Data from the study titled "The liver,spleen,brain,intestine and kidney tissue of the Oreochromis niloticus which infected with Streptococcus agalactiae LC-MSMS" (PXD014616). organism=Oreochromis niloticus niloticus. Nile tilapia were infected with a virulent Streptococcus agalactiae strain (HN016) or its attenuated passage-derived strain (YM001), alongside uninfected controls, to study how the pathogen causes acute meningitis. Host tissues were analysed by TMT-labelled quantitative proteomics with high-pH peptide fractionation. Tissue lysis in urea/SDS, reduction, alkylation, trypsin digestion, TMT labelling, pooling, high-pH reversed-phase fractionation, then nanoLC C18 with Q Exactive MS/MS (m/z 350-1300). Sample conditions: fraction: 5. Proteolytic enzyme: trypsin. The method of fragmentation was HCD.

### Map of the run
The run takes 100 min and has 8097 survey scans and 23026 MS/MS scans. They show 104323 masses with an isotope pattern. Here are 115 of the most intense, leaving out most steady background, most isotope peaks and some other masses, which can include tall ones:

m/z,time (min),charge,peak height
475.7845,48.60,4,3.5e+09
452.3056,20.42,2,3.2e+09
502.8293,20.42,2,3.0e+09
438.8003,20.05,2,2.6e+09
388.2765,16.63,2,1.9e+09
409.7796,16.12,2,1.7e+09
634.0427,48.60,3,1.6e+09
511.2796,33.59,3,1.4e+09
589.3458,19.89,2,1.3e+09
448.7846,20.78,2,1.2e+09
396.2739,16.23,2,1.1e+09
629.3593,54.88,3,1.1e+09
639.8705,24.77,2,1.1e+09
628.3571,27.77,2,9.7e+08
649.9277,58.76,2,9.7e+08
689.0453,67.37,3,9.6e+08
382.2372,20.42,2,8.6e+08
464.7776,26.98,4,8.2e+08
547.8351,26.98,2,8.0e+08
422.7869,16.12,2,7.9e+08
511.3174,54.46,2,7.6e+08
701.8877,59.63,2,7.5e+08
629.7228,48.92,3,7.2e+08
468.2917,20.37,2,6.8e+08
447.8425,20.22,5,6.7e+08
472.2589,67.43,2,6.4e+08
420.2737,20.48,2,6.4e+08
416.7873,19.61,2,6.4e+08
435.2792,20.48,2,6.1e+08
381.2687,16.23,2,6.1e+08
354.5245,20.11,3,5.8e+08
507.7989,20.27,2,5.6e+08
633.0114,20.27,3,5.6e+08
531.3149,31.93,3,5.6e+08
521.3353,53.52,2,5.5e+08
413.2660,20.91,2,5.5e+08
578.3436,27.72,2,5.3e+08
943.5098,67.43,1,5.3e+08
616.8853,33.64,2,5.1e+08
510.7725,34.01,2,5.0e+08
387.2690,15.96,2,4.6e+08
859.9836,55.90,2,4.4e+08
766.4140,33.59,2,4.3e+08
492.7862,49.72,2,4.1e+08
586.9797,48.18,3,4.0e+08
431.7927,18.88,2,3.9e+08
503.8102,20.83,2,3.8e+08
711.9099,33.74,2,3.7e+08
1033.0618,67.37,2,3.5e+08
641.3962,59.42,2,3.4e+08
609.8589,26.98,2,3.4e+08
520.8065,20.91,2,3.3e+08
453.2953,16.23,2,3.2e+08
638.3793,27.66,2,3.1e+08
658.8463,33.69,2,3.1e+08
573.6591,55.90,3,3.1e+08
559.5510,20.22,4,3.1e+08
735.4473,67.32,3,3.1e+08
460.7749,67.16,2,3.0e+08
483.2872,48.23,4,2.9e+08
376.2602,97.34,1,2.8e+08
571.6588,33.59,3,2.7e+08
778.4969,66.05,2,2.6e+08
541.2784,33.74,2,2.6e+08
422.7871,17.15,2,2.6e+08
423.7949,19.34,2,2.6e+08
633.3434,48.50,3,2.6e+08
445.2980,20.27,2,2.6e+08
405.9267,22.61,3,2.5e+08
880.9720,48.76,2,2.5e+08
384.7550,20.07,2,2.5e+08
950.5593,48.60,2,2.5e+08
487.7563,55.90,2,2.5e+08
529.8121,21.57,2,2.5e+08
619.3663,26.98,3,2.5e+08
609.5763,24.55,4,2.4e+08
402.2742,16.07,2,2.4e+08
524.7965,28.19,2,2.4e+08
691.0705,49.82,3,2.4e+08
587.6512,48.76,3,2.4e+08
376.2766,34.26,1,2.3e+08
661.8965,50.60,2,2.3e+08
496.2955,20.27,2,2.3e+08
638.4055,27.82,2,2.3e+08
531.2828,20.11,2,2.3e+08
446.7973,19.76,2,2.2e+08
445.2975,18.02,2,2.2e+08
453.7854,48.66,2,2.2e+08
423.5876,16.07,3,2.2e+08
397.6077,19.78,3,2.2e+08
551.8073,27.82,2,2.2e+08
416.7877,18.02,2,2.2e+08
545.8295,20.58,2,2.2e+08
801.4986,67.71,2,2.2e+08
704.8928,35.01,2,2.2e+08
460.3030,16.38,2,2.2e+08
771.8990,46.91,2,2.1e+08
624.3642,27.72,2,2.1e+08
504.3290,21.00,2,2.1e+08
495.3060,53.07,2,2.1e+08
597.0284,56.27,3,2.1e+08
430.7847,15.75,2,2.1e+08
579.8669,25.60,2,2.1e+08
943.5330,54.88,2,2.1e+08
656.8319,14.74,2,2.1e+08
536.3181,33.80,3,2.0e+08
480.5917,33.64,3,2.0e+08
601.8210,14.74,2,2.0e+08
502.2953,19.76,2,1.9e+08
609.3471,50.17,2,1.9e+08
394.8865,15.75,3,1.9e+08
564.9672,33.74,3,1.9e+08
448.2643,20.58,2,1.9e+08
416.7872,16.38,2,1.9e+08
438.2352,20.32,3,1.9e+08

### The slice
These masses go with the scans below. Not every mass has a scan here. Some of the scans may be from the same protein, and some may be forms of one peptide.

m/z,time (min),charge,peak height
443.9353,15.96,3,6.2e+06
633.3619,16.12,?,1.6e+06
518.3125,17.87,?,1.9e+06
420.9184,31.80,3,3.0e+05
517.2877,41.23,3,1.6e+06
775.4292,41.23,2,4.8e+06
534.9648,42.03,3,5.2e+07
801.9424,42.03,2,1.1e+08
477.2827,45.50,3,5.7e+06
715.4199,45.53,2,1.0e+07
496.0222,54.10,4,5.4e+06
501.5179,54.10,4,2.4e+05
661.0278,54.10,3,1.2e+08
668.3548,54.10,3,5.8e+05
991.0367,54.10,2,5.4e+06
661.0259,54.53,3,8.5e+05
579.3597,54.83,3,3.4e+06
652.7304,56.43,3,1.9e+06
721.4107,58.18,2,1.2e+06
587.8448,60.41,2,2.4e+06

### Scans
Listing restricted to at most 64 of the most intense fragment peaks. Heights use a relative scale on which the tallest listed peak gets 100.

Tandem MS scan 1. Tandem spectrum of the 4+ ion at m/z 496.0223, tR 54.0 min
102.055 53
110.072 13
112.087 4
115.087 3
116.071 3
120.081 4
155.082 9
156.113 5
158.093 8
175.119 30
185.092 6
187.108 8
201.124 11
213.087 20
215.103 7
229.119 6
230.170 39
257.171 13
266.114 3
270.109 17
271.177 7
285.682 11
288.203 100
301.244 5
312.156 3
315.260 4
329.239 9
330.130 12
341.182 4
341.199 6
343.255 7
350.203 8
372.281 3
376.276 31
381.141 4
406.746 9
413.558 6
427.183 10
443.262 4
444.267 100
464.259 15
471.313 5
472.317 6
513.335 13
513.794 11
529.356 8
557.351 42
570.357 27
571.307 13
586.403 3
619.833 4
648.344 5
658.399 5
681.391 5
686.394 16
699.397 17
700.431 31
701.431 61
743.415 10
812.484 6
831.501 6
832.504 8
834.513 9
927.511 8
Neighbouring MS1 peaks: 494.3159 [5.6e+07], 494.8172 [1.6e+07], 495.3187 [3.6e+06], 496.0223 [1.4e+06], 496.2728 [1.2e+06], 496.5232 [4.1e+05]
Assignment: (+229.16)-VDIEGPDVDIEGHK(+229.16) [0.99]
Explained peaks: 376.276 y1 +K(+229.16) | 513.335 y2 +H | 257.171 y2 2+ | 570.357 y3 +G | 285.682 y3 2+ | 699.397 y4 +E | 350.203 y4 2+ | 812.484 y5 +I | 406.746 y5 2+ | 927.511 y6 +D | 464.259 y6 2+ | 513.794 y7 2+ +V | 571.307 y8 2+ +D | 619.833 y9 2+ +P | 413.558 y9 3+ | 648.344 y10 2+ +G | 329.239 b1 +(+229.16)-V | 444.267 b2 +D | 557.351 b3 +I | 686.394 b4 +E | 743.415 b5 +G | 681.391 y4-H2O | 341.199 y4-H2O 2+ | 301.244 a1 | 529.356 a3 | 658.399 a4 | 155.082 int(GP) | 185.092 int(PD-CO) | 187.108 int(DV-CO) | 201.124 int(DI-CO) | 213.087 int(PD) | 215.103 int(DV) | 229.119 int(DI) | 270.109 int(GPD) | 312.156 int(PDV) | 330.130 int(DVD) | 427.183 int(PDVD) | 102.055 immonium E | 110.072 immonium H | 230.170 cleaved tag

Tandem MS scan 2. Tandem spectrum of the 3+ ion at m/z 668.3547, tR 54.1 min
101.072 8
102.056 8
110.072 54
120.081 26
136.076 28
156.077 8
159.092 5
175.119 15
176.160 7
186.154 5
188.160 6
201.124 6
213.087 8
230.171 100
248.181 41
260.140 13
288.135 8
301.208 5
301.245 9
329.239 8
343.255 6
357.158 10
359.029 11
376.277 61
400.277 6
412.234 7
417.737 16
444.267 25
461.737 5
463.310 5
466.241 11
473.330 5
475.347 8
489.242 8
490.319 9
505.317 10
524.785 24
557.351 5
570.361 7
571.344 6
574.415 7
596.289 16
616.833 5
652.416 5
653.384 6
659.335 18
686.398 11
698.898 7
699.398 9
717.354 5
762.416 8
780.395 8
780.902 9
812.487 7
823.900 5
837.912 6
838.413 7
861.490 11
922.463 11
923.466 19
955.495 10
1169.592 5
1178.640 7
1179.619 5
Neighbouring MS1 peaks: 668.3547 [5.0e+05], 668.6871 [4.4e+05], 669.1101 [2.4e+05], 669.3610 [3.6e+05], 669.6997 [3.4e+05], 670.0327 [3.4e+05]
Relative to scan 1, this peptide measures about 21.98 Da heavier. Shared peaks include that scan's b1, b2, b3, b4, y1, y3, y4 and y5. Moved by the same mass, divided by the ion's charge: that scan's y7 2+ to 524.785, y10 2+ to 659.335.
Assignment: (+229.16)-VDIEGPDVDIEGHK(+229.16), carrying a sodium ion in place of a proton (+21.982 Da) at an undetermined site [0.90]
Explained peaks: 376.277 y1 +K(+229.16) | 570.361 y3 +GH | 699.398 y4 +E | 812.487 y5 +I | 524.785 y7 2+ +VD(+21.98) | 659.335 y10 2+ +GPD | 780.395 y12 2+ +IE | 837.912 y13 2+ +D | 329.239 b1 +(+229.16)-V | 444.267 b2 +D | 557.351 b3 +I | 686.398 b4 +E | 955.495 b7 +GPD | 466.241 y6-H2O 2+ | 301.245 a1 | 102.056 immonium E | 110.072 immonium H | 230.171 cleaved tag | 780.902 y12 2+ isotope | 838.413 y13 2+ isotope

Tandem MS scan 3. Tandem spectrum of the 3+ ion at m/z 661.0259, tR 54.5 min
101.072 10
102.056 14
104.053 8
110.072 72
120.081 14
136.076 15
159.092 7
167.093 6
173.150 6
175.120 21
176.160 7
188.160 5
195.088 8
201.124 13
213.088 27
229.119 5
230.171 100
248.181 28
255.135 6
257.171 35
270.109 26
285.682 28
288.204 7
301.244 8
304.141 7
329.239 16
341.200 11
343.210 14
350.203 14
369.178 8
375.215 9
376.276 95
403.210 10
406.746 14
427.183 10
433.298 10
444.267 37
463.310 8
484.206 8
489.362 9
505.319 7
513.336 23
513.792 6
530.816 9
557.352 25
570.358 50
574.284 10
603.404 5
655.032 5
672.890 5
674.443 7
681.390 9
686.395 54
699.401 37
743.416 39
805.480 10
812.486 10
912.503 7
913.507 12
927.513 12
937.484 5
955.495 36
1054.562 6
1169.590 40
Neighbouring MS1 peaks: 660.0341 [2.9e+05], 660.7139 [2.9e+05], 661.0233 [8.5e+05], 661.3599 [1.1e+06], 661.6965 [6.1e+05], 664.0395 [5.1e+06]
Same neutral mass as scan 1, at another charge. Shared peaks include scan 1's y3, y3 2+, y4, y4 2+, y5, y5 2+, y6 and y7 2+.
Assignment: (+229.16)-VDIEGPDVDIEGHK(+229.16) [0.99]
Explained peaks: 376.276 y1 +K(+229.16) | 513.336 y2 +H | 257.171 y2 2+ | 570.358 y3 +G | 285.682 y3 2+ | 699.401 y4 +E | 350.203 y4 2+ | 812.486 y5 +I | 406.746 y5 2+ | 927.513 y6 +D | 513.792 y7 2+ +V | 329.239 b1 +(+229.16)-V | 444.267 b2 +D | 557.352 b3 +I | 686.395 b4 +E | 743.416 b5 +G | 955.495 b7 +PD | 1054.562 b8 +V | 1169.590 b9 +D | 681.390 y4-H2O | 341.200 y4-H2O 2+ | 937.484 b7-H2O | 301.244 a1 | 167.093 int(GH-CO) | 195.088 int(GH) | 201.124 int(DI-CO) | 213.088 int(PD) | 229.119 int(DI) | 270.109 int(GPD) | 369.178 int(GPDV) | 427.183 int(PDVD) | 102.056 immonium E | 110.072 immonium H | 230.171 cleaved tag

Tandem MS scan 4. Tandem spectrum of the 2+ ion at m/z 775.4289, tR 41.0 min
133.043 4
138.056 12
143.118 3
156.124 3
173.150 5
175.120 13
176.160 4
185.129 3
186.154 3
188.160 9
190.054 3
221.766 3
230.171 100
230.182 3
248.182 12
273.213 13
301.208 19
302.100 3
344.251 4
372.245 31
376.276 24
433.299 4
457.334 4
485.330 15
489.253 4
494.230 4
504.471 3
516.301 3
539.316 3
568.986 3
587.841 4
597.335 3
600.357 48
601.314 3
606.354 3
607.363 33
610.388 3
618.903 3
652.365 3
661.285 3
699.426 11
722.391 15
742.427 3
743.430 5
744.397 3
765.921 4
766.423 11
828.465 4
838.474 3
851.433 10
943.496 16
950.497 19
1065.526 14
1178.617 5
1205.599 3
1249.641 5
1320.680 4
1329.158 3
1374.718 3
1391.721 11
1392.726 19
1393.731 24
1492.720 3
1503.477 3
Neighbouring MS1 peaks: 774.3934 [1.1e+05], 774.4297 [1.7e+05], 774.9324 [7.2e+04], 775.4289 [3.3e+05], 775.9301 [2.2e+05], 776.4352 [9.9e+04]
Assignment: (+229.16)-AAIDVEDSSGK(+229.16) [0.99]
Explained peaks: 376.276 y1 +K(+229.16) | 433.299 y2 +G | 607.363 y4 +SS | 722.391 y5 +D | 851.433 y6 +E | 950.497 y7 +V | 1065.526 y8 +D | 1178.617 y9 +I | 1249.641 y10 +A | 301.208 b1 +(+229.16)-A | 372.245 b2 +A | 485.330 b3 +I | 600.357 b4 +D | 699.426 b5 +V | 828.465 b6 +E | 943.496 b7 +D | 273.213 a1 | 344.251 a2 | 457.334 a3 | 766.423 p-H2O 2+ | 185.129 int(AI) | 230.171 cleaved tag

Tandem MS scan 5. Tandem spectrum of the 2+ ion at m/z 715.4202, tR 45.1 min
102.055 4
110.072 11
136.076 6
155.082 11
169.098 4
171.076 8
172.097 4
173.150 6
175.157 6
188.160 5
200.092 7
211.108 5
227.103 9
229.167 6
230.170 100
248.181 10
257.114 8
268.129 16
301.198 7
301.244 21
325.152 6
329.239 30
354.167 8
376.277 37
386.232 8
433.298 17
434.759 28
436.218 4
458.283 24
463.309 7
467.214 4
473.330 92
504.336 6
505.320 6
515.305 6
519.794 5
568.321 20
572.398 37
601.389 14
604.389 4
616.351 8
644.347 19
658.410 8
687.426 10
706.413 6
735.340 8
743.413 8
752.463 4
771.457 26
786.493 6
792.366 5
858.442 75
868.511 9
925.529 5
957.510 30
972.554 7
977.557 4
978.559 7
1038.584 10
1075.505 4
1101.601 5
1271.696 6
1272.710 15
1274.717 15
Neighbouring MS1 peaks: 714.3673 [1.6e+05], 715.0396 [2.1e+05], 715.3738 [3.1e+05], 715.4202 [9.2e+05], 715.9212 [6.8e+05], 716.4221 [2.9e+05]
Assignment: (+229.16)-VEGEVDVPK(+229.16) [0.99]
Explained peaks: 376.277 y1 +K(+229.16) | 473.330 y2 +P | 572.398 y3 +V | 687.426 y4 +D | 786.493 y5 +V | 972.554 y7 +GE | 1101.601 y8 +E | 329.239 b1 +(+229.16)-V | 458.283 b2 +E | 515.305 b3 +G | 644.347 b4 +E | 743.413 b5 +V | 858.442 b6 +D | 957.510 b7 +V | 301.244 a1 | 616.351 a4 | 706.413 p-H2O 2+ | 102.055 immonium E | 230.170 cleaved tag

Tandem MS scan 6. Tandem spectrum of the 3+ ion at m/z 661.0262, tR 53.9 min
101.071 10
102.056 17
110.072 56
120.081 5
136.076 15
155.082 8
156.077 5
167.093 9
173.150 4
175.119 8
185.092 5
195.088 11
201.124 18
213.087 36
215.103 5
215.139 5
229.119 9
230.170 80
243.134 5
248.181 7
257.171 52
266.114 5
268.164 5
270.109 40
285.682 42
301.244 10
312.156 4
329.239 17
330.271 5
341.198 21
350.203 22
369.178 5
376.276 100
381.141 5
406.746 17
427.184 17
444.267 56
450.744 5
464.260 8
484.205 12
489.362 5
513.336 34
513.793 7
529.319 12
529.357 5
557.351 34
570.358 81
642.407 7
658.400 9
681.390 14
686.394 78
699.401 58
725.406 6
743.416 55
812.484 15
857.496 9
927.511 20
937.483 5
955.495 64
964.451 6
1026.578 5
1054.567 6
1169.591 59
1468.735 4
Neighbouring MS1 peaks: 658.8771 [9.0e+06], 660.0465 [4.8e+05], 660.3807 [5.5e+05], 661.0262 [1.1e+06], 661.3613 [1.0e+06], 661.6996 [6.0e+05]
The same precursor as scan 3. Recurring here: scan 3's y3, y3 2+, y4, y4 2+, y5, y5 2+, y6 and y7 2+.
Assignment: (+229.16)-VDIEGPDVDIEGHK(+229.16) [0.99]
Explained peaks: 376.276 y1 +K(+229.16) | 513.336 y2 +H | 257.171 y2 2+ | 570.358 y3 +G | 285.682 y3 2+ | 699.401 y4 +E | 350.203 y4 2+ | 812.484 y5 +I | 406.746 y5 2+ | 927.511 y6 +D | 464.260 y6 2+ | 1026.578 y7 +V | 513.793 y7 2+ | 329.239 b1 +(+229.16)-V | 444.267 b2 +D | 557.351 b3 +I | 686.394 b4 +E | 743.416 b5 +G | 955.495 b7 +PD | 1054.567 b8 +V | 1169.591 b9 +D | 1468.735 b12 +IEG | 681.390 y4-H2O | 341.198 y4-H2O 2+ | 725.406 b5-H2O | 937.483 b7-H2O | 301.244 a1 | 529.357 a3 | 658.400 a4 | 155.082 int(GP) | 167.093 int(GH-CO) | 185.092 int(PD-CO) | 195.088 int(GH) | 201.124 int(DI-CO) | 213.087 int(PD) | 215.103 int(DV) | 215.139 int(IE-CO) | 229.119 int(DI) | 243.134 int(IE) | 270.109 int(GPD) | 312.156 int(PDV) | 369.178 int(GPDV) | 427.184 int(PDVD) | 102.056 immonium E | 110.072 immonium H | 230.170 cleaved tag

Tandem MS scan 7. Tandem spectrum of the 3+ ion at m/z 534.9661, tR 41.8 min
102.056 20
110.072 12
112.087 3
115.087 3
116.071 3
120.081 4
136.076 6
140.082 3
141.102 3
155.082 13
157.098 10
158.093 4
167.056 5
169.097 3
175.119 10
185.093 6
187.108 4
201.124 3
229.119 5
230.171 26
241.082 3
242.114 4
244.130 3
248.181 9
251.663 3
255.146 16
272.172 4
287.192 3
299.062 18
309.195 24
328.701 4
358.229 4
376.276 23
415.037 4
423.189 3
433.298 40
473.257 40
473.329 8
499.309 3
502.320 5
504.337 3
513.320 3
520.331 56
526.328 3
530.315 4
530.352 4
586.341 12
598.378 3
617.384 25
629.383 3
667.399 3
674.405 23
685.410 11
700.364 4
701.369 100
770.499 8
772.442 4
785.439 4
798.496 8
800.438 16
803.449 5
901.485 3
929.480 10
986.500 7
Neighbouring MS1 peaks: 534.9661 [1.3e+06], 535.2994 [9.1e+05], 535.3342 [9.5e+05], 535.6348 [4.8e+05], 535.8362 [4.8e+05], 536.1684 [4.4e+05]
Assignment: (+229.16)-GADIDVEGPSGK(+229.16) [0.99]
Explained peaks: 376.276 y1 +K(+229.16) | 433.298 y2 +G | 520.331 y3 +S | 617.384 y4 +P | 309.195 y4 2+ | 674.405 y5 +G | 803.449 y6 +E | 287.192 b1 +(+229.16)-G | 358.229 b2 +A | 473.257 b3 +D | 586.341 b4 +I | 701.369 b5 +D | 800.438 b6 +V | 929.480 b7 +E | 986.500 b8 +G | 502.320 y3-H2O | 251.663 y3-H2O 2+ | 328.701 y5-H2O 2+ | 785.439 y6-H2O | 772.442 a6 | 901.485 a7 | 155.082 int(GP) | 157.098 int(PS-CO) | 185.093 int(PS) | 201.124 int(DI-CO) | 229.119 int(DI) | 242.114 int(GPS) | 102.056 immonium E | 230.171 cleaved tag

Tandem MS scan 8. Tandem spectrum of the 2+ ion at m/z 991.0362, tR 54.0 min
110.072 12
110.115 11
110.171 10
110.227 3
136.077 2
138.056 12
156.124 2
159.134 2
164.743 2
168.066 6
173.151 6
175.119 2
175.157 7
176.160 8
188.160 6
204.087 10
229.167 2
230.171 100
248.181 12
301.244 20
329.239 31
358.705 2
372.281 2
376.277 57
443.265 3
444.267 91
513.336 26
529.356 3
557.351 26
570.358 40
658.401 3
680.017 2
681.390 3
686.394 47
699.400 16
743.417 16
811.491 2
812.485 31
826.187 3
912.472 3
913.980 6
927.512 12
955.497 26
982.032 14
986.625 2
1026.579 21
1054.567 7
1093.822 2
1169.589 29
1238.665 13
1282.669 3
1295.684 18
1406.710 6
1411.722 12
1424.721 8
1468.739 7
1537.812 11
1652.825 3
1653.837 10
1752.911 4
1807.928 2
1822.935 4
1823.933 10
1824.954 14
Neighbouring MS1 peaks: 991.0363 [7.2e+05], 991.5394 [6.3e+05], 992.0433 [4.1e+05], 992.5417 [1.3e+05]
Same neutral mass as scan 6, at another charge and at about the same time. Shared peaks include scan 6's b12, y1, y2, y3, y4, y5, y6 and y7.
Assignment: (+229.16)-VDIEGPDVDIEGHK(+229.16) [0.99]
Explained peaks: 376.277 y1 +K(+229.16) | 513.336 y2 +H | 570.358 y3 +G | 699.400 y4 +E | 812.485 y5 +I | 927.512 y6 +D | 1026.579 y7 +V | 1238.665 y9 +PD | 1295.684 y10 +G | 1424.721 y11 +E | 1537.812 y12 +I | 1652.825 y13 +D | 329.239 b1 +(+229.16)-V | 444.267 b2 +D | 557.351 b3 +I | 686.394 b4 +E | 743.417 b5 +G | 955.497 b7 +PD | 1054.567 b8 +V | 1169.589 b9 +D | 1282.669 b10 +I | 1411.722 b11 +E | 1468.739 b12 +G | 681.390 y4-H2O | 1406.710 y11-H2O | 301.244 a1 | 529.356 a3 | 658.401 a4 | 982.032 p-H2O 2+ | 110.072 immonium H | 230.171 cleaved tag

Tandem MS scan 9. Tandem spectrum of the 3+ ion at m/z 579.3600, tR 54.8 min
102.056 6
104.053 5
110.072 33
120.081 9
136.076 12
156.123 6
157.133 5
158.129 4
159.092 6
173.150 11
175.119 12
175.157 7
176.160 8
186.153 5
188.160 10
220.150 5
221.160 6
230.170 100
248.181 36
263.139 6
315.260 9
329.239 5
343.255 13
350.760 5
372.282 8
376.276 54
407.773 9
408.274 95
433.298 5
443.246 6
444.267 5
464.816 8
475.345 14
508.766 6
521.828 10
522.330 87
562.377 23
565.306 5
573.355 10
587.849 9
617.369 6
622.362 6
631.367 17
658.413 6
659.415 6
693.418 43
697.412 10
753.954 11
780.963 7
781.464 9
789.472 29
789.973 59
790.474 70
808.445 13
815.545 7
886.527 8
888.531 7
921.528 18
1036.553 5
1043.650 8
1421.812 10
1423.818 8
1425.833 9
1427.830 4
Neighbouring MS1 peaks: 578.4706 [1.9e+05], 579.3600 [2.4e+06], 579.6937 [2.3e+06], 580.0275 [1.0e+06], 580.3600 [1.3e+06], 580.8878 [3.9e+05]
Assignment: (+229.16)-LK(+229.16)DLDMSVK(+229.16) [0.99]
Explained peaks: 376.276 y1 +K(+229.16) | 475.345 y2 +V | 562.377 y3 +S | 693.418 y4 +M | 808.445 y5 +D | 921.528 y6 +L | 1036.553 y7 +D | 697.412 y8 2+ +K(+229.16) | 343.255 b1 +(+229.16)-L | 350.760 b2 2+ +K(+229.16) | 815.545 b3 +D | 408.274 b3 2+ | 464.816 b4 2+ +L | 1043.650 b5 +D | 522.330 b5 2+ | 587.849 b6 2+ +M | 631.367 b7 2+ +S | 622.362 b7-H2O 2+ | 315.260 a1 | 573.355 p-H2O 3+ | 104.053 immonium M | 230.170 cleaved tag

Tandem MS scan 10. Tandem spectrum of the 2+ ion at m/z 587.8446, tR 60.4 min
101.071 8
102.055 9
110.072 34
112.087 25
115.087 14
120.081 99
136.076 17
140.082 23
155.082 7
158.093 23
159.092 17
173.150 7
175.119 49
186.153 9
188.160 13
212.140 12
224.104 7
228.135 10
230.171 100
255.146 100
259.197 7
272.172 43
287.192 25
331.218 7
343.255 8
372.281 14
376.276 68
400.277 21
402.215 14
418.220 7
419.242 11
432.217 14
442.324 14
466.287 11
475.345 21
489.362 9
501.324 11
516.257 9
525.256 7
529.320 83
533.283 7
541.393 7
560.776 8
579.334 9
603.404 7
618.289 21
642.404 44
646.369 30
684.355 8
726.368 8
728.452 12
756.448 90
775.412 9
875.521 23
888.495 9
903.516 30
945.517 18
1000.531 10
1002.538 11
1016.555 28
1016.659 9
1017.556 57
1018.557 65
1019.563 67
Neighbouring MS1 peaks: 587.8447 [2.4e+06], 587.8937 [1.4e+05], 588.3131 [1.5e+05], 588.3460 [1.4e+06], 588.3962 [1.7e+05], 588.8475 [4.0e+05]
Assignment: (+229.16)-GLEINFPR [0.99]
Explained peaks: 175.119 y1 +R | 272.172 y2 +P | 419.242 y3 +F | 533.283 y4 +N | 646.369 y5 +I | 775.412 y6 +E | 888.495 y7 +L | 287.192 b1 +(+229.16)-G | 400.277 b2 +L | 529.320 b3 +E | 642.404 b4 +I | 756.448 b5 +N | 903.516 b6 +F | 158.093 y1-NH3 | 255.146 y2-NH3 | 402.215 y3-NH3 | 516.257 y4-NH3 | 259.197 a1 | 372.281 a2 | 501.324 a3 | 728.452 a5 | 875.521 a6 | 579.334 p-NH3 2+ | 228.135 int(IN) | 102.055 immonium E | 112.087 immonium R-NH3 | 120.081 immonium F | 230.171 cleaved tag

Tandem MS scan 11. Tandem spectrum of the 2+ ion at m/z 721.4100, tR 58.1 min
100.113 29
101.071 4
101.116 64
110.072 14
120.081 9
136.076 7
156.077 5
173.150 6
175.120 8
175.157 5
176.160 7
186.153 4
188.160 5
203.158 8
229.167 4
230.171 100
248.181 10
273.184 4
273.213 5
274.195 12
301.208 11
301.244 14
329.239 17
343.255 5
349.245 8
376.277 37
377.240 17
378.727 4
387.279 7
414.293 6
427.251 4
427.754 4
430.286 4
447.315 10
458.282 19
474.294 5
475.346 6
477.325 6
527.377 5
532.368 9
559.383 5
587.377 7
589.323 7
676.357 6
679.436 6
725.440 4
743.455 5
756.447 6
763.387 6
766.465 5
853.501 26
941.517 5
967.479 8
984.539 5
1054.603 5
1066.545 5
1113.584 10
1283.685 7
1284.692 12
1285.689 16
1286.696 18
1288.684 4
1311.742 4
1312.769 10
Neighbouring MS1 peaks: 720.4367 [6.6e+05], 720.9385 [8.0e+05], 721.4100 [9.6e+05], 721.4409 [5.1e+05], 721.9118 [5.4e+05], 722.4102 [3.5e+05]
Assignment: (+229.16)-VEMSSFGVK(+229.16) [0.99]
Explained peaks: 376.277 y1 +K(+229.16) | 475.346 y2 +V | 532.368 y3 +G | 679.436 y4 +F | 766.465 y5 +S | 853.501 y6 +S | 427.251 y6 2+ | 984.539 y7 +M | 1113.584 y8 +E | 329.239 b1 +(+229.16)-V | 458.282 b2 +E | 589.323 b3 +M | 676.357 b4 +S | 763.387 b5 +S | 967.479 b7 +FG | 1066.545 b8 +V | 301.244 a1 | 430.286 a2 | 120.081 immonium F | 230.171 cleaved tag | 427.754 y6 2+ isotope

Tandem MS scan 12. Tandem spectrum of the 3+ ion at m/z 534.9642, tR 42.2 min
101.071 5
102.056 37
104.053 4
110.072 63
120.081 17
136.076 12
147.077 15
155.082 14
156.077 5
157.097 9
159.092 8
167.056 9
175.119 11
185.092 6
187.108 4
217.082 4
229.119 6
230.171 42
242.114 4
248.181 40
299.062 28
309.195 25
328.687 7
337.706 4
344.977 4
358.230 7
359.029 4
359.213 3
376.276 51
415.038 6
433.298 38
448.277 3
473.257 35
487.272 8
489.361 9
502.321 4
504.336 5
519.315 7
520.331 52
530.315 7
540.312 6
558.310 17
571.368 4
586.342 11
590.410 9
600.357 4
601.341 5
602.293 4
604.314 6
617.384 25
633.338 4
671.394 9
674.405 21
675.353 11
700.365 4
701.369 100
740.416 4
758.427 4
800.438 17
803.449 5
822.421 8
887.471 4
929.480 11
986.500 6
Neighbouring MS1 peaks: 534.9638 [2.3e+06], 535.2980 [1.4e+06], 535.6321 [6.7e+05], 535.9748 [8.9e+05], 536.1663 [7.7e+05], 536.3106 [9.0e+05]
Same precursor as scan 7 and at about the same time. Recurring here: that scan's b8, y1, y2, y3, y4, y4 2+, y5 and y6.
Assignment: (+229.16)-GADIDVEGPSGK(+229.16) [0.99]
Explained peaks: 376.276 y1 +K(+229.16) | 433.298 y2 +G | 520.331 y3 +S | 617.384 y4 +P | 309.195 y4 2+ | 674.405 y5 +G | 337.706 y5 2+ | 803.449 y6 +E | 358.230 b2 +(+229.16)-GA | 473.257 b3 +D | 586.342 b4 +I | 701.369 b5 +D | 800.438 b6 +V | 929.480 b7 +E | 986.500 b8 +G | 502.321 y3-H2O | 600.357 y4-NH3 | 155.082 int(GP) | 157.097 int(PS-CO) | 185.092 int(PS) | 229.119 int(DI) | 242.114 int(GPS) | 102.056 immonium E | 230.171 cleaved tag

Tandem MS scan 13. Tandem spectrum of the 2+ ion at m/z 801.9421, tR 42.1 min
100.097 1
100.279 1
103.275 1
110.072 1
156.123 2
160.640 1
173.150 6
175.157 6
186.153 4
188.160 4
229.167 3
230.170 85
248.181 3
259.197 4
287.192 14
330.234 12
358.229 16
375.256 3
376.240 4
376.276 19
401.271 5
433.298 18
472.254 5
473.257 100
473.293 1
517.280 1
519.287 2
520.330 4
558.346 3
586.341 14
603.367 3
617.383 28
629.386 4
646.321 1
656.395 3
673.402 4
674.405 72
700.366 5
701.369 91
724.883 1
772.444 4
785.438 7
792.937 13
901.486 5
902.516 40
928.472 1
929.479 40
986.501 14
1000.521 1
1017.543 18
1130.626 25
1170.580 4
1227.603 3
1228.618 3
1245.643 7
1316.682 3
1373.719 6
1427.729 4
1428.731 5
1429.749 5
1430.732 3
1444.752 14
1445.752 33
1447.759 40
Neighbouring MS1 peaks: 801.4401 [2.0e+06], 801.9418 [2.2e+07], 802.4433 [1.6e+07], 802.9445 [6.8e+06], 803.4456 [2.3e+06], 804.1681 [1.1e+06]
The same neutral mass as scan 12, at another charge and at about the same time. Recurring here: that scan's b5, b7, b8, y1, y2, y3, y4 and y5.
Assignment: (+229.16)-GADIDVEGPSGK(+229.16) [0.99]
Explained peaks: 376.276 y1 +K(+229.16) | 433.298 y2 +G | 520.330 y3 +S | 617.383 y4 +P | 674.405 y5 +G | 902.516 y7 +VE | 1017.543 y8 +D | 1130.626 y9 +I | 1316.682 y11 +AD | 287.192 b1 +(+229.16)-G | 358.229 b2 +A | 473.257 b3 +D | 586.341 b4 +I | 701.369 b5 +D | 929.479 b7 +VE | 986.501 b8 +G | 1170.580 b10 +PS | 1227.603 b11 +G | 656.395 y5-H2O | 785.438 y6-H2O | 1000.521 y8-NH3 | 1228.618 y10-NH3 | 259.197 a1 | 330.234 a2 | 558.346 a4 | 901.486 a7 | 792.937 p-H2O 2+ | 230.170 cleaved tag

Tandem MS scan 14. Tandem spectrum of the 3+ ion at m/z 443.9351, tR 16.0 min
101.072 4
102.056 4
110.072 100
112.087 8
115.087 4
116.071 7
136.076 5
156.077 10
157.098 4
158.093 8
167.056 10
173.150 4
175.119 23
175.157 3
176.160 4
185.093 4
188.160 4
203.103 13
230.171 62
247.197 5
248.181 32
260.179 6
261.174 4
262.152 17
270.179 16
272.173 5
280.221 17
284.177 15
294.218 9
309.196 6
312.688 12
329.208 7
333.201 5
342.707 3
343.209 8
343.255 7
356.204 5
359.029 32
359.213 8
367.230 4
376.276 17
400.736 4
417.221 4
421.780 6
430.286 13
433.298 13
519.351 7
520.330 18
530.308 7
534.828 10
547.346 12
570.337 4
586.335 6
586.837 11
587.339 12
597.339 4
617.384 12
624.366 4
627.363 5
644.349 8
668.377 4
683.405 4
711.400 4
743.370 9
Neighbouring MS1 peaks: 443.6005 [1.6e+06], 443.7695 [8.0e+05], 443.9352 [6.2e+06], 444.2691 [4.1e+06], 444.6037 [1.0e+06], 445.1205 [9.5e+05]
Assignment: (+229.16)-ISHGSPSGK(+229.16) with an M+2 precursor [0.90]
Explained peaks: 376.276 y1 +K(+229.16) | 433.298 y2 +G | 520.330 y3 +S | 617.384 y4 +P | 309.196 y4 2+ | 343.255 b1 +(+229.16)-I | 430.286 b2 +S | 284.177 b3 2+ +H | 624.366 b4 +G | 312.688 b4 2+ | 711.400 b5 +S | 356.204 b5 2+ | 683.405 a5 | 110.072 immonium H | 230.171 cleaved tag

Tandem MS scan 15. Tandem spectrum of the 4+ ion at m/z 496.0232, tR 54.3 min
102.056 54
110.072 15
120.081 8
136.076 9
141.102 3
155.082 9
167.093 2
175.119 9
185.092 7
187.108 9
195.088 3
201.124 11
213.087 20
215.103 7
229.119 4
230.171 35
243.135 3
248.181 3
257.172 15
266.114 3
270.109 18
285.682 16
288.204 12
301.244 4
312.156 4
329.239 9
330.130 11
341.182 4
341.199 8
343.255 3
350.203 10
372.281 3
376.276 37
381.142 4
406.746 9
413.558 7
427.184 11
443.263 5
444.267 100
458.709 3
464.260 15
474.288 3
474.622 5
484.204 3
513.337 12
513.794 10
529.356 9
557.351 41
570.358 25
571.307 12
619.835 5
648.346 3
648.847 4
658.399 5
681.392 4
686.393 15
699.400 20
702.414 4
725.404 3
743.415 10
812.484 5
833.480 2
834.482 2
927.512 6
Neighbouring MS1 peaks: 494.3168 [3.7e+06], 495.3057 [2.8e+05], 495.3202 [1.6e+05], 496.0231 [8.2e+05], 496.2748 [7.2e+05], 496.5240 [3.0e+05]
The same precursor as scan 1 and at about the same time. Recurring here: scan 1's y5 2+, y6, y6 2+, y7 2+, y8 2+, y9 2+, y9 3+ and y10 2+.
Assignment: (+229.16)-VDIEGPDVDIEGHK(+229.16) [0.99]
Explained peaks: 376.276 y1 +K(+229.16) | 513.337 y2 +H | 257.172 y2 2+ | 570.358 y3 +G | 285.682 y3 2+ | 699.400 y4 +E | 350.203 y4 2+ | 812.484 y5 +I | 406.746 y5 2+ | 927.512 y6 +D | 464.260 y6 2+ | 513.794 y7 2+ +V | 571.307 y8 2+ +D | 619.835 y9 2+ +P | 413.558 y9 3+ | 648.346 y10 2+ +G | 329.239 b1 +(+229.16)-V | 444.267 b2 +D | 557.351 b3 +I | 686.393 b4 +E | 743.415 b5 +G | 681.392 y4-H2O | 341.199 y4-H2O 2+ | 725.404 b5-H2O | 301.244 a1 | 529.356 a3 | 658.399 a4 | 155.082 int(GP) | 167.093 int(GH-CO) | 185.092 int(PD-CO) | 187.108 int(DV-CO) | 195.088 int(GH) | 201.124 int(DI-CO) | 213.087 int(PD) | 215.103 int(DV) | 229.119 int(DI) | 243.135 int(IE) | 270.109 int(GPD) | 312.156 int(PDV) | 330.130 int(DVD) | 427.184 int(PDVD) | 102.056 immonium E | 110.072 immonium H | 230.171 cleaved tag | 648.847 y10 2+ isotope

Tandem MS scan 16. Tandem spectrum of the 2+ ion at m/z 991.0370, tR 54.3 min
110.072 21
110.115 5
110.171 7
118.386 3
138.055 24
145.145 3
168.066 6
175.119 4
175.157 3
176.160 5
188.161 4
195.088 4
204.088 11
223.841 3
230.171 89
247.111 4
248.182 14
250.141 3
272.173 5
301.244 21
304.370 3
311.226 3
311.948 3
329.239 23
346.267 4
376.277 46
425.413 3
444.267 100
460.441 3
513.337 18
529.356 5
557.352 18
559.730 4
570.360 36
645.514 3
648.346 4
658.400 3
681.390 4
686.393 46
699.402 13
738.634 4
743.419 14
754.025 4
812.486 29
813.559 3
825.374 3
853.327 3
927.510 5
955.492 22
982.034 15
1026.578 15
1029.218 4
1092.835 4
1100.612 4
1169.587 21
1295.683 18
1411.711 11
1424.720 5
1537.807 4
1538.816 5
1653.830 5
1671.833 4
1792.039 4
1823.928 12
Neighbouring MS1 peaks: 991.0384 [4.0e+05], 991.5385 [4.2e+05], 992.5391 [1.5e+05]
Same neutral mass as scan 1, at another charge and at about the same time. The peaks in common include that scan's b5, y1, y2, y3, y4, y5, y6 and y10 2+.
Assignment: (+229.16)-VDIEGPDVDIEGHK(+229.16) [0.99]
Explained peaks: 376.277 y1 +K(+229.16) | 513.337 y2 +H | 570.360 y3 +G | 699.402 y4 +E | 812.486 y5 +I | 927.510 y6 +D | 1026.578 y7 +V | 1295.683 y10 +GPD | 648.346 y10 2+ | 1424.720 y11 +E | 1537.807 y12 +I | 329.239 b1 +(+229.16)-V | 444.267 b2 +D | 557.352 b3 +I | 686.393 b4 +E | 743.419 b5 +G | 955.492 b7 +PD | 1169.587 b9 +VD | 1411.711 b11 +IE | 681.390 y4-H2O | 301.244 a1 | 529.356 a3 | 658.400 a4 | 982.034 p-H2O 2+ | 195.088 int(GH) | 110.072 immonium H | 230.171 cleaved tag | 1538.816 y12 isotope

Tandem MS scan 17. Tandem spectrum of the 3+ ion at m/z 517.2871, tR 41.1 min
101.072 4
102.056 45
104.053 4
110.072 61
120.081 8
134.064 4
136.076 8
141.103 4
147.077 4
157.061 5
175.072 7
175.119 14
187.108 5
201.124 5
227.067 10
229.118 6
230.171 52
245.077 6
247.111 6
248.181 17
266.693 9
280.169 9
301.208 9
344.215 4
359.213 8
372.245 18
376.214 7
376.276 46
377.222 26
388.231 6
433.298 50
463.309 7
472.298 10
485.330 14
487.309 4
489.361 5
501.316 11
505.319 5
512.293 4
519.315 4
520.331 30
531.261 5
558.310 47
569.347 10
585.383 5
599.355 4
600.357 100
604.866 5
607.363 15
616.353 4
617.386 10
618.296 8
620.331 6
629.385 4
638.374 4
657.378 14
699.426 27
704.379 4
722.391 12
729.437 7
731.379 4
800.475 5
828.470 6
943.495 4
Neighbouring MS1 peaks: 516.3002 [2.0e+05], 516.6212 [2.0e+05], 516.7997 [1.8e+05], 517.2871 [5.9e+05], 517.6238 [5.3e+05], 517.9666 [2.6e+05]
The same neutral mass as scan 4, at another charge and at about the same time. Recurring here: scan 4's b4, b5, b6, b7, y1, y2, y4 and y5.
Assignment: (+229.16)-AAIDVEDSSGK(+229.16) [0.99]
Explained peaks: 376.276 y1 +K(+229.16) | 433.298 y2 +G | 520.331 y3 +S | 607.363 y4 +S | 722.391 y5 +D | 301.208 b1 +(+229.16)-A | 372.245 b2 +A | 485.330 b3 +I | 600.357 b4 +D | 699.426 b5 +V | 828.470 b6 +E | 943.495 b7 +D | 704.379 y5-H2O | 102.056 immonium E | 230.171 cleaved tag
Likely co-fragmented peptide: (+229.16)-ELLSGANHINVR, charge 3, m/z 517.97; its peaks: 175.119 y1 | 388.231 y3 | 472.298 b2 | 501.316 y4 | 585.383 b3 | 638.374 y5 | 729.437 b5 | 800.475 b6

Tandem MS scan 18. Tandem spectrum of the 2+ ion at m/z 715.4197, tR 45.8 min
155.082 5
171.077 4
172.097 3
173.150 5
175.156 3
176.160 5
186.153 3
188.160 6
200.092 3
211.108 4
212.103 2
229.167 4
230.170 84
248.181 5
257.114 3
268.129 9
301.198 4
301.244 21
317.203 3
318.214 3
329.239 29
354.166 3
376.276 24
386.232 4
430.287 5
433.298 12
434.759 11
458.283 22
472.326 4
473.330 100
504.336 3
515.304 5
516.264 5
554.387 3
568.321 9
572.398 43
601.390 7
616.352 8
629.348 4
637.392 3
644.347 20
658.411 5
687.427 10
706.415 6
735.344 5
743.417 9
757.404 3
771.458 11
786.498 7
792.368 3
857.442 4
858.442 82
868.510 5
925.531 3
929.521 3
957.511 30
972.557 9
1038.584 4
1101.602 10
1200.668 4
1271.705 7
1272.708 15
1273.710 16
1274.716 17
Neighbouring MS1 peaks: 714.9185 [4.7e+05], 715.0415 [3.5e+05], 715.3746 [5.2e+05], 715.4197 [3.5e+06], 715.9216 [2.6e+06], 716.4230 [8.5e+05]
The same precursor as scan 5. Shared peaks include that scan's b7, y1, y2, y3, y4, y5, y7 and y8.
Assignment: (+229.16)-VEGEVDVPK(+229.16) [0.99]
Explained peaks: 376.276 y1 +K(+229.16) | 473.330 y2 +P | 572.398 y3 +V | 687.427 y4 +D | 786.498 y5 +V | 972.557 y7 +GE | 1101.602 y8 +E | 329.239 b1 +(+229.16)-V | 458.283 b2 +E | 515.304 b3 +G | 644.347 b4 +E | 743.417 b5 +V | 858.442 b6 +D | 957.511 b7 +V | 554.387 y3-H2O | 301.244 a1 | 430.287 a2 | 616.352 a4 | 929.521 a7 | 706.415 p-H2O 2+ | 230.170 cleaved tag

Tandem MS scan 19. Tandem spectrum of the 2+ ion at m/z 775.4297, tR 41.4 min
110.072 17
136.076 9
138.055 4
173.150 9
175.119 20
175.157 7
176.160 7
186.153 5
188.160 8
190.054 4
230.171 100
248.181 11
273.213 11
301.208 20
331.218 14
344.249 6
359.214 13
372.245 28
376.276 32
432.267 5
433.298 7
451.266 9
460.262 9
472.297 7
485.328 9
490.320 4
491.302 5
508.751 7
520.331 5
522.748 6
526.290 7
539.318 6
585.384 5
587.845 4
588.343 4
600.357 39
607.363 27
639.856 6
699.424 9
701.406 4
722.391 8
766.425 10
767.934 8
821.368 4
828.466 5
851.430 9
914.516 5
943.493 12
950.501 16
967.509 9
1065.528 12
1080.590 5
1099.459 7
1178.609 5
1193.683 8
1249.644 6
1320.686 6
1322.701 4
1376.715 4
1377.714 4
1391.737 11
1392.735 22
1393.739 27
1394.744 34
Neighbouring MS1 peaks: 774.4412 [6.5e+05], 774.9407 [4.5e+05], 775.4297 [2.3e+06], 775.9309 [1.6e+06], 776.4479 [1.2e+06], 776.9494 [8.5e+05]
The same precursor as scan 4 and at about the same time. Recurring here: that scan's y2, y4, y5, y6, y7, y8, y9 and y10.
Assignment: (+229.16)-AAIDVEDSSGK(+229.16) [0.99]
Explained peaks: 376.276 y1 +K(+229.16) | 433.298 y2 +G | 520.331 y3 +S | 607.363 y4 +S | 722.391 y5 +D | 851.430 y6 +E | 950.501 y7 +V | 1065.528 y8 +D | 1178.609 y9 +I | 1249.644 y10 +A | 301.208 b1 +(+229.16)-A | 372.245 b2 +A | 485.328 b3 +I | 600.357 b4 +D | 699.424 b5 +V | 828.466 b6 +E | 943.493 b7 +D | 273.213 a1 | 344.249 a2 | 766.425 p-H2O 2+ | 230.171 cleaved tag

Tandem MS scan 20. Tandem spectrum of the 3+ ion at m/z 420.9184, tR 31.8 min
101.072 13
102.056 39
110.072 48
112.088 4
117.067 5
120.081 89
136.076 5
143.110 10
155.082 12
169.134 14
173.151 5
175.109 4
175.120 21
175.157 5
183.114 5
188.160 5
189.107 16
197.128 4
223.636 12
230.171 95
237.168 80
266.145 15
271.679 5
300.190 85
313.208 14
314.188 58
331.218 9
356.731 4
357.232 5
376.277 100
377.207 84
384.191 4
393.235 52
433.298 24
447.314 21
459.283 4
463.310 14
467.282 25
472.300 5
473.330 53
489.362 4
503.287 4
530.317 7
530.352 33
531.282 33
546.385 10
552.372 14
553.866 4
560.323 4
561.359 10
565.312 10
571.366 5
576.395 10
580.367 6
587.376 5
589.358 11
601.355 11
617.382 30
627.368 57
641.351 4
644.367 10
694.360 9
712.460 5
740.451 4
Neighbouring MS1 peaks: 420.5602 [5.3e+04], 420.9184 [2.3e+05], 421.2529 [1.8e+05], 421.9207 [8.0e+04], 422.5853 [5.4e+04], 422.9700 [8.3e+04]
Assignment: (+229.16)-M(+15.99)PGISGPK(+229.16) [0.99]
Explained peaks: 376.277 y1 +K(+229.16) | 473.330 y2 +P | 237.168 y2 2+ | 530.352 y3 +G | 617.382 y4 +S | 377.207 b1 +(+229.16)-M(+15.99) | 531.282 b3 +PG | 644.367 b4 +I | 300.190 y4-H2O 2+ | 712.460 y5-H2O | 356.731 y5-H2O 2+ | 467.282 b3-CH4SO | 580.367 b4-CH4SO | 503.287 a3 | 230.171 cleaved tag

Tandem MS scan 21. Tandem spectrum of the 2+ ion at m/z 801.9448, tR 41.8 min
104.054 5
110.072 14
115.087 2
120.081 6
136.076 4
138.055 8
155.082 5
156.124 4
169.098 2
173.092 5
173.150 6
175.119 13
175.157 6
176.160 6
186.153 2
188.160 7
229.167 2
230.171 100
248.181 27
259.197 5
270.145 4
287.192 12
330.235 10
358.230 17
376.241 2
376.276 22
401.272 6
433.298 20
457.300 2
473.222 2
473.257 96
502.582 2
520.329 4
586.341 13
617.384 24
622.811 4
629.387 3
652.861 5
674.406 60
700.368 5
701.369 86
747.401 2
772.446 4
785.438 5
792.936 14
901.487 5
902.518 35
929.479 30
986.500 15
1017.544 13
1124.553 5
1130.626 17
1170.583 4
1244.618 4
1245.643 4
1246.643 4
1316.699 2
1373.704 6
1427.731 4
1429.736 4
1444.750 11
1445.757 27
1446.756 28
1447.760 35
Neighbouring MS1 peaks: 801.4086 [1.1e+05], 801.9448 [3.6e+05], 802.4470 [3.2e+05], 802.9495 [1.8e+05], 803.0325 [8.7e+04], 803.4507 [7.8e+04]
The same neutral mass as scan 7, in a different charge state and at about the same time. Recurring here: scan 7's b5, b7, b8, y1, y2, y3, y4 and y5.
Assignment: (+229.16)-GADIDVEGPSGK(+229.16) [0.99]
Explained peaks: 376.276 y1 +K(+229.16) | 433.298 y2 +G | 520.329 y3 +S | 617.384 y4 +P | 674.406 y5 +G | 902.518 y7 +VE | 1017.544 y8 +D | 1130.626 y9 +I | 1245.643 y10 +D | 1316.699 y11 +A | 287.192 b1 +(+229.16)-G | 358.230 b2 +A | 473.257 b3 +D | 586.341 b4 +I | 701.369 b5 +D | 929.479 b7 +VE | 986.500 b8 +G | 1170.583 b10 +PS | 785.438 y6-H2O | 259.197 a1 | 330.235 a2 | 901.487 a7 | 792.936 p-H2O 2+ | 155.082 int(GP) | 230.171 cleaved tag | 1246.643 y10 isotope

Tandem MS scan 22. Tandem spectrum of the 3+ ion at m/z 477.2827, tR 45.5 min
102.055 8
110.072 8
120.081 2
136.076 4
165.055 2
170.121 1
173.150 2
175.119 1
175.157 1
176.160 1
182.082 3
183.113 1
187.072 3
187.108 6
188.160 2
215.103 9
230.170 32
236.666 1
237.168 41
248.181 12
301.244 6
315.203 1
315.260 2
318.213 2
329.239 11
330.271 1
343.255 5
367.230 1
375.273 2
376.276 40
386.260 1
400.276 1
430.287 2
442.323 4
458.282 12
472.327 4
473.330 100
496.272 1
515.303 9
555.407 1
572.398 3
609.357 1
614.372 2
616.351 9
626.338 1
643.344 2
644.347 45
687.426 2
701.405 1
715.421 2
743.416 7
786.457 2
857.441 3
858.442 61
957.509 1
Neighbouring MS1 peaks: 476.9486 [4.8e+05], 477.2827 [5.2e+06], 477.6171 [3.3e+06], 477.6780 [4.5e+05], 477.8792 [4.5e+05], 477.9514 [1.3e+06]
The same neutral mass as scan 5, at another charge and at about the same time. Recurring here: scan 5's b4, b5, b6, b7, y1, y2, y3 and y4.
Assignment: (+229.16)-VEGEVDVPK(+229.16) [0.99]
Explained peaks: 376.276 y1 +K(+229.16) | 473.330 y2 +P | 237.168 y2 2+ | 572.398 y3 +V | 687.426 y4 +D | 329.239 b1 +(+229.16)-V | 458.282 b2 +E | 515.303 b3 +G | 644.347 b4 +E | 743.416 b5 +V | 858.442 b6 +D | 957.509 b7 +V | 626.338 b4-H2O | 301.244 a1 | 430.287 a2 | 616.351 a4 | 715.421 p 2+ | 187.072 int(EG) | 187.108 int(VD-CO) | 215.103 int(VD) | 102.055 immonium E | 230.170 cleaved tag

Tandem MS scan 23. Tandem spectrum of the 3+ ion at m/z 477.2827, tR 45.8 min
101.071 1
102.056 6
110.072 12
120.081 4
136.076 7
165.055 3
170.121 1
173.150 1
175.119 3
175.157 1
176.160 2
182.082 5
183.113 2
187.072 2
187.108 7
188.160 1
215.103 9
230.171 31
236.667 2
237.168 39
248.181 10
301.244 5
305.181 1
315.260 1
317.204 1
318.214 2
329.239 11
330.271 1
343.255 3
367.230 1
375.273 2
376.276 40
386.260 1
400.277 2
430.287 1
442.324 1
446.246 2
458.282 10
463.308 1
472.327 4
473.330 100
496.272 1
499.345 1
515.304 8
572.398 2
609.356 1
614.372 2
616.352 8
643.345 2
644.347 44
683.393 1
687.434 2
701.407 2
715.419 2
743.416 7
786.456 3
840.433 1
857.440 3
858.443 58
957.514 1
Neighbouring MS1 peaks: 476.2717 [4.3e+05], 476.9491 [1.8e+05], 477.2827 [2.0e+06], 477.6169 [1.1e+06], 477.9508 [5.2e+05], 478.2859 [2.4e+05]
Same precursor as scan 22 and at about the same time. The peaks in common include that scan's b4, b5, b6, b7, y1, y2, y2 2+ and y3.
Assignment: (+229.16)-VEGEVDVPK(+229.16) [0.99]
Explained peaks: 376.276 y1 +K(+229.16) | 473.330 y2 +P | 237.168 y2 2+ | 572.398 y3 +V | 329.239 b1 +(+229.16)-V | 458.282 b2 +E | 515.304 b3 +G | 644.347 b4 +E | 743.416 b5 +V | 858.443 b6 +D | 957.514 b7 +V | 840.433 b6-H2O | 301.244 a1 | 430.287 a2 | 616.352 a4 | 715.419 p 2+ | 187.072 int(EG) | 187.108 int(VD-CO) | 215.103 int(VD) | 102.056 immonium E | 230.171 cleaved tag

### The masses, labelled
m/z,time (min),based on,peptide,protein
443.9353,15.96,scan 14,(+229.16)-ISHGSPSGK(+229.16) with an M+2 precursor,AHNAK
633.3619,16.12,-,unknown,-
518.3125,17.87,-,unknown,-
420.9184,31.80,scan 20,(+229.16)-M(+15.99)PGISGPK(+229.16),AHNAK
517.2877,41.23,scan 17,(+229.16)-AAIDVEDSSGK(+229.16),AHNAK
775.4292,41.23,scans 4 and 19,(+229.16)-AAIDVEDSSGK(+229.16),AHNAK
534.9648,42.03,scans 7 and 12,(+229.16)-GADIDVEGPSGK(+229.16),AHNAK
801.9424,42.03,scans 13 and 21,(+229.16)-GADIDVEGPSGK(+229.16),AHNAK
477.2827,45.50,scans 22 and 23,(+229.16)-VEGEVDVPK(+229.16),AHNAK
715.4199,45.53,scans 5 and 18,(+229.16)-VEGEVDVPK(+229.16),AHNAK
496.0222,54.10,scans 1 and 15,(+229.16)-VDIEGPDVDIEGHK(+229.16),AHNAK
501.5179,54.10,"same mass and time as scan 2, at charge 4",(+229.16)-VDIEGPDVDIEGHK(+229.16) with a sodium ion in place of a proton (+21.982 Da); the site is not settled,AHNAK
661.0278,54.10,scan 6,(+229.16)-VDIEGPDVDIEGHK(+229.16),AHNAK
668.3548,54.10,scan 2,"(+229.16)-VDIEGPDVDIEGHK(+229.16) and a sodium ion in place of a proton (+21.982 Da), position not fixed by the fragments",AHNAK
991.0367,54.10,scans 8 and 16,(+229.16)-VDIEGPDVDIEGHK(+229.16),AHNAK
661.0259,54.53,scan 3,(+229.16)-VDIEGPDVDIEGHK(+229.16),AHNAK
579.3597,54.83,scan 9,(+229.16)-LK(+229.16)DLDMSVK(+229.16),AHNAK
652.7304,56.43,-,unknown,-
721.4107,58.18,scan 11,(+229.16)-VEMSSFGVK(+229.16),AHNAK
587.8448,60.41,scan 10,(+229.16)-GLEINFPR,AHNAK

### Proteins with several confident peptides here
- Scans 1, 2, 3, 4, 5, 6, 7, 8, 9, 10, 11, 12, 13, 14, 15, 16, 17, 18, 19, 20, 21, 22 and 23: 9 peptides of AHNAK nucleoprotein (AHNAK, A0A669F3B5). These scans cover residues 98-106, 509-516, 557-565, 704-712, 742-752, 915-928, 961-972, 1002-1010 and 1330-1337 of its 6335 residues.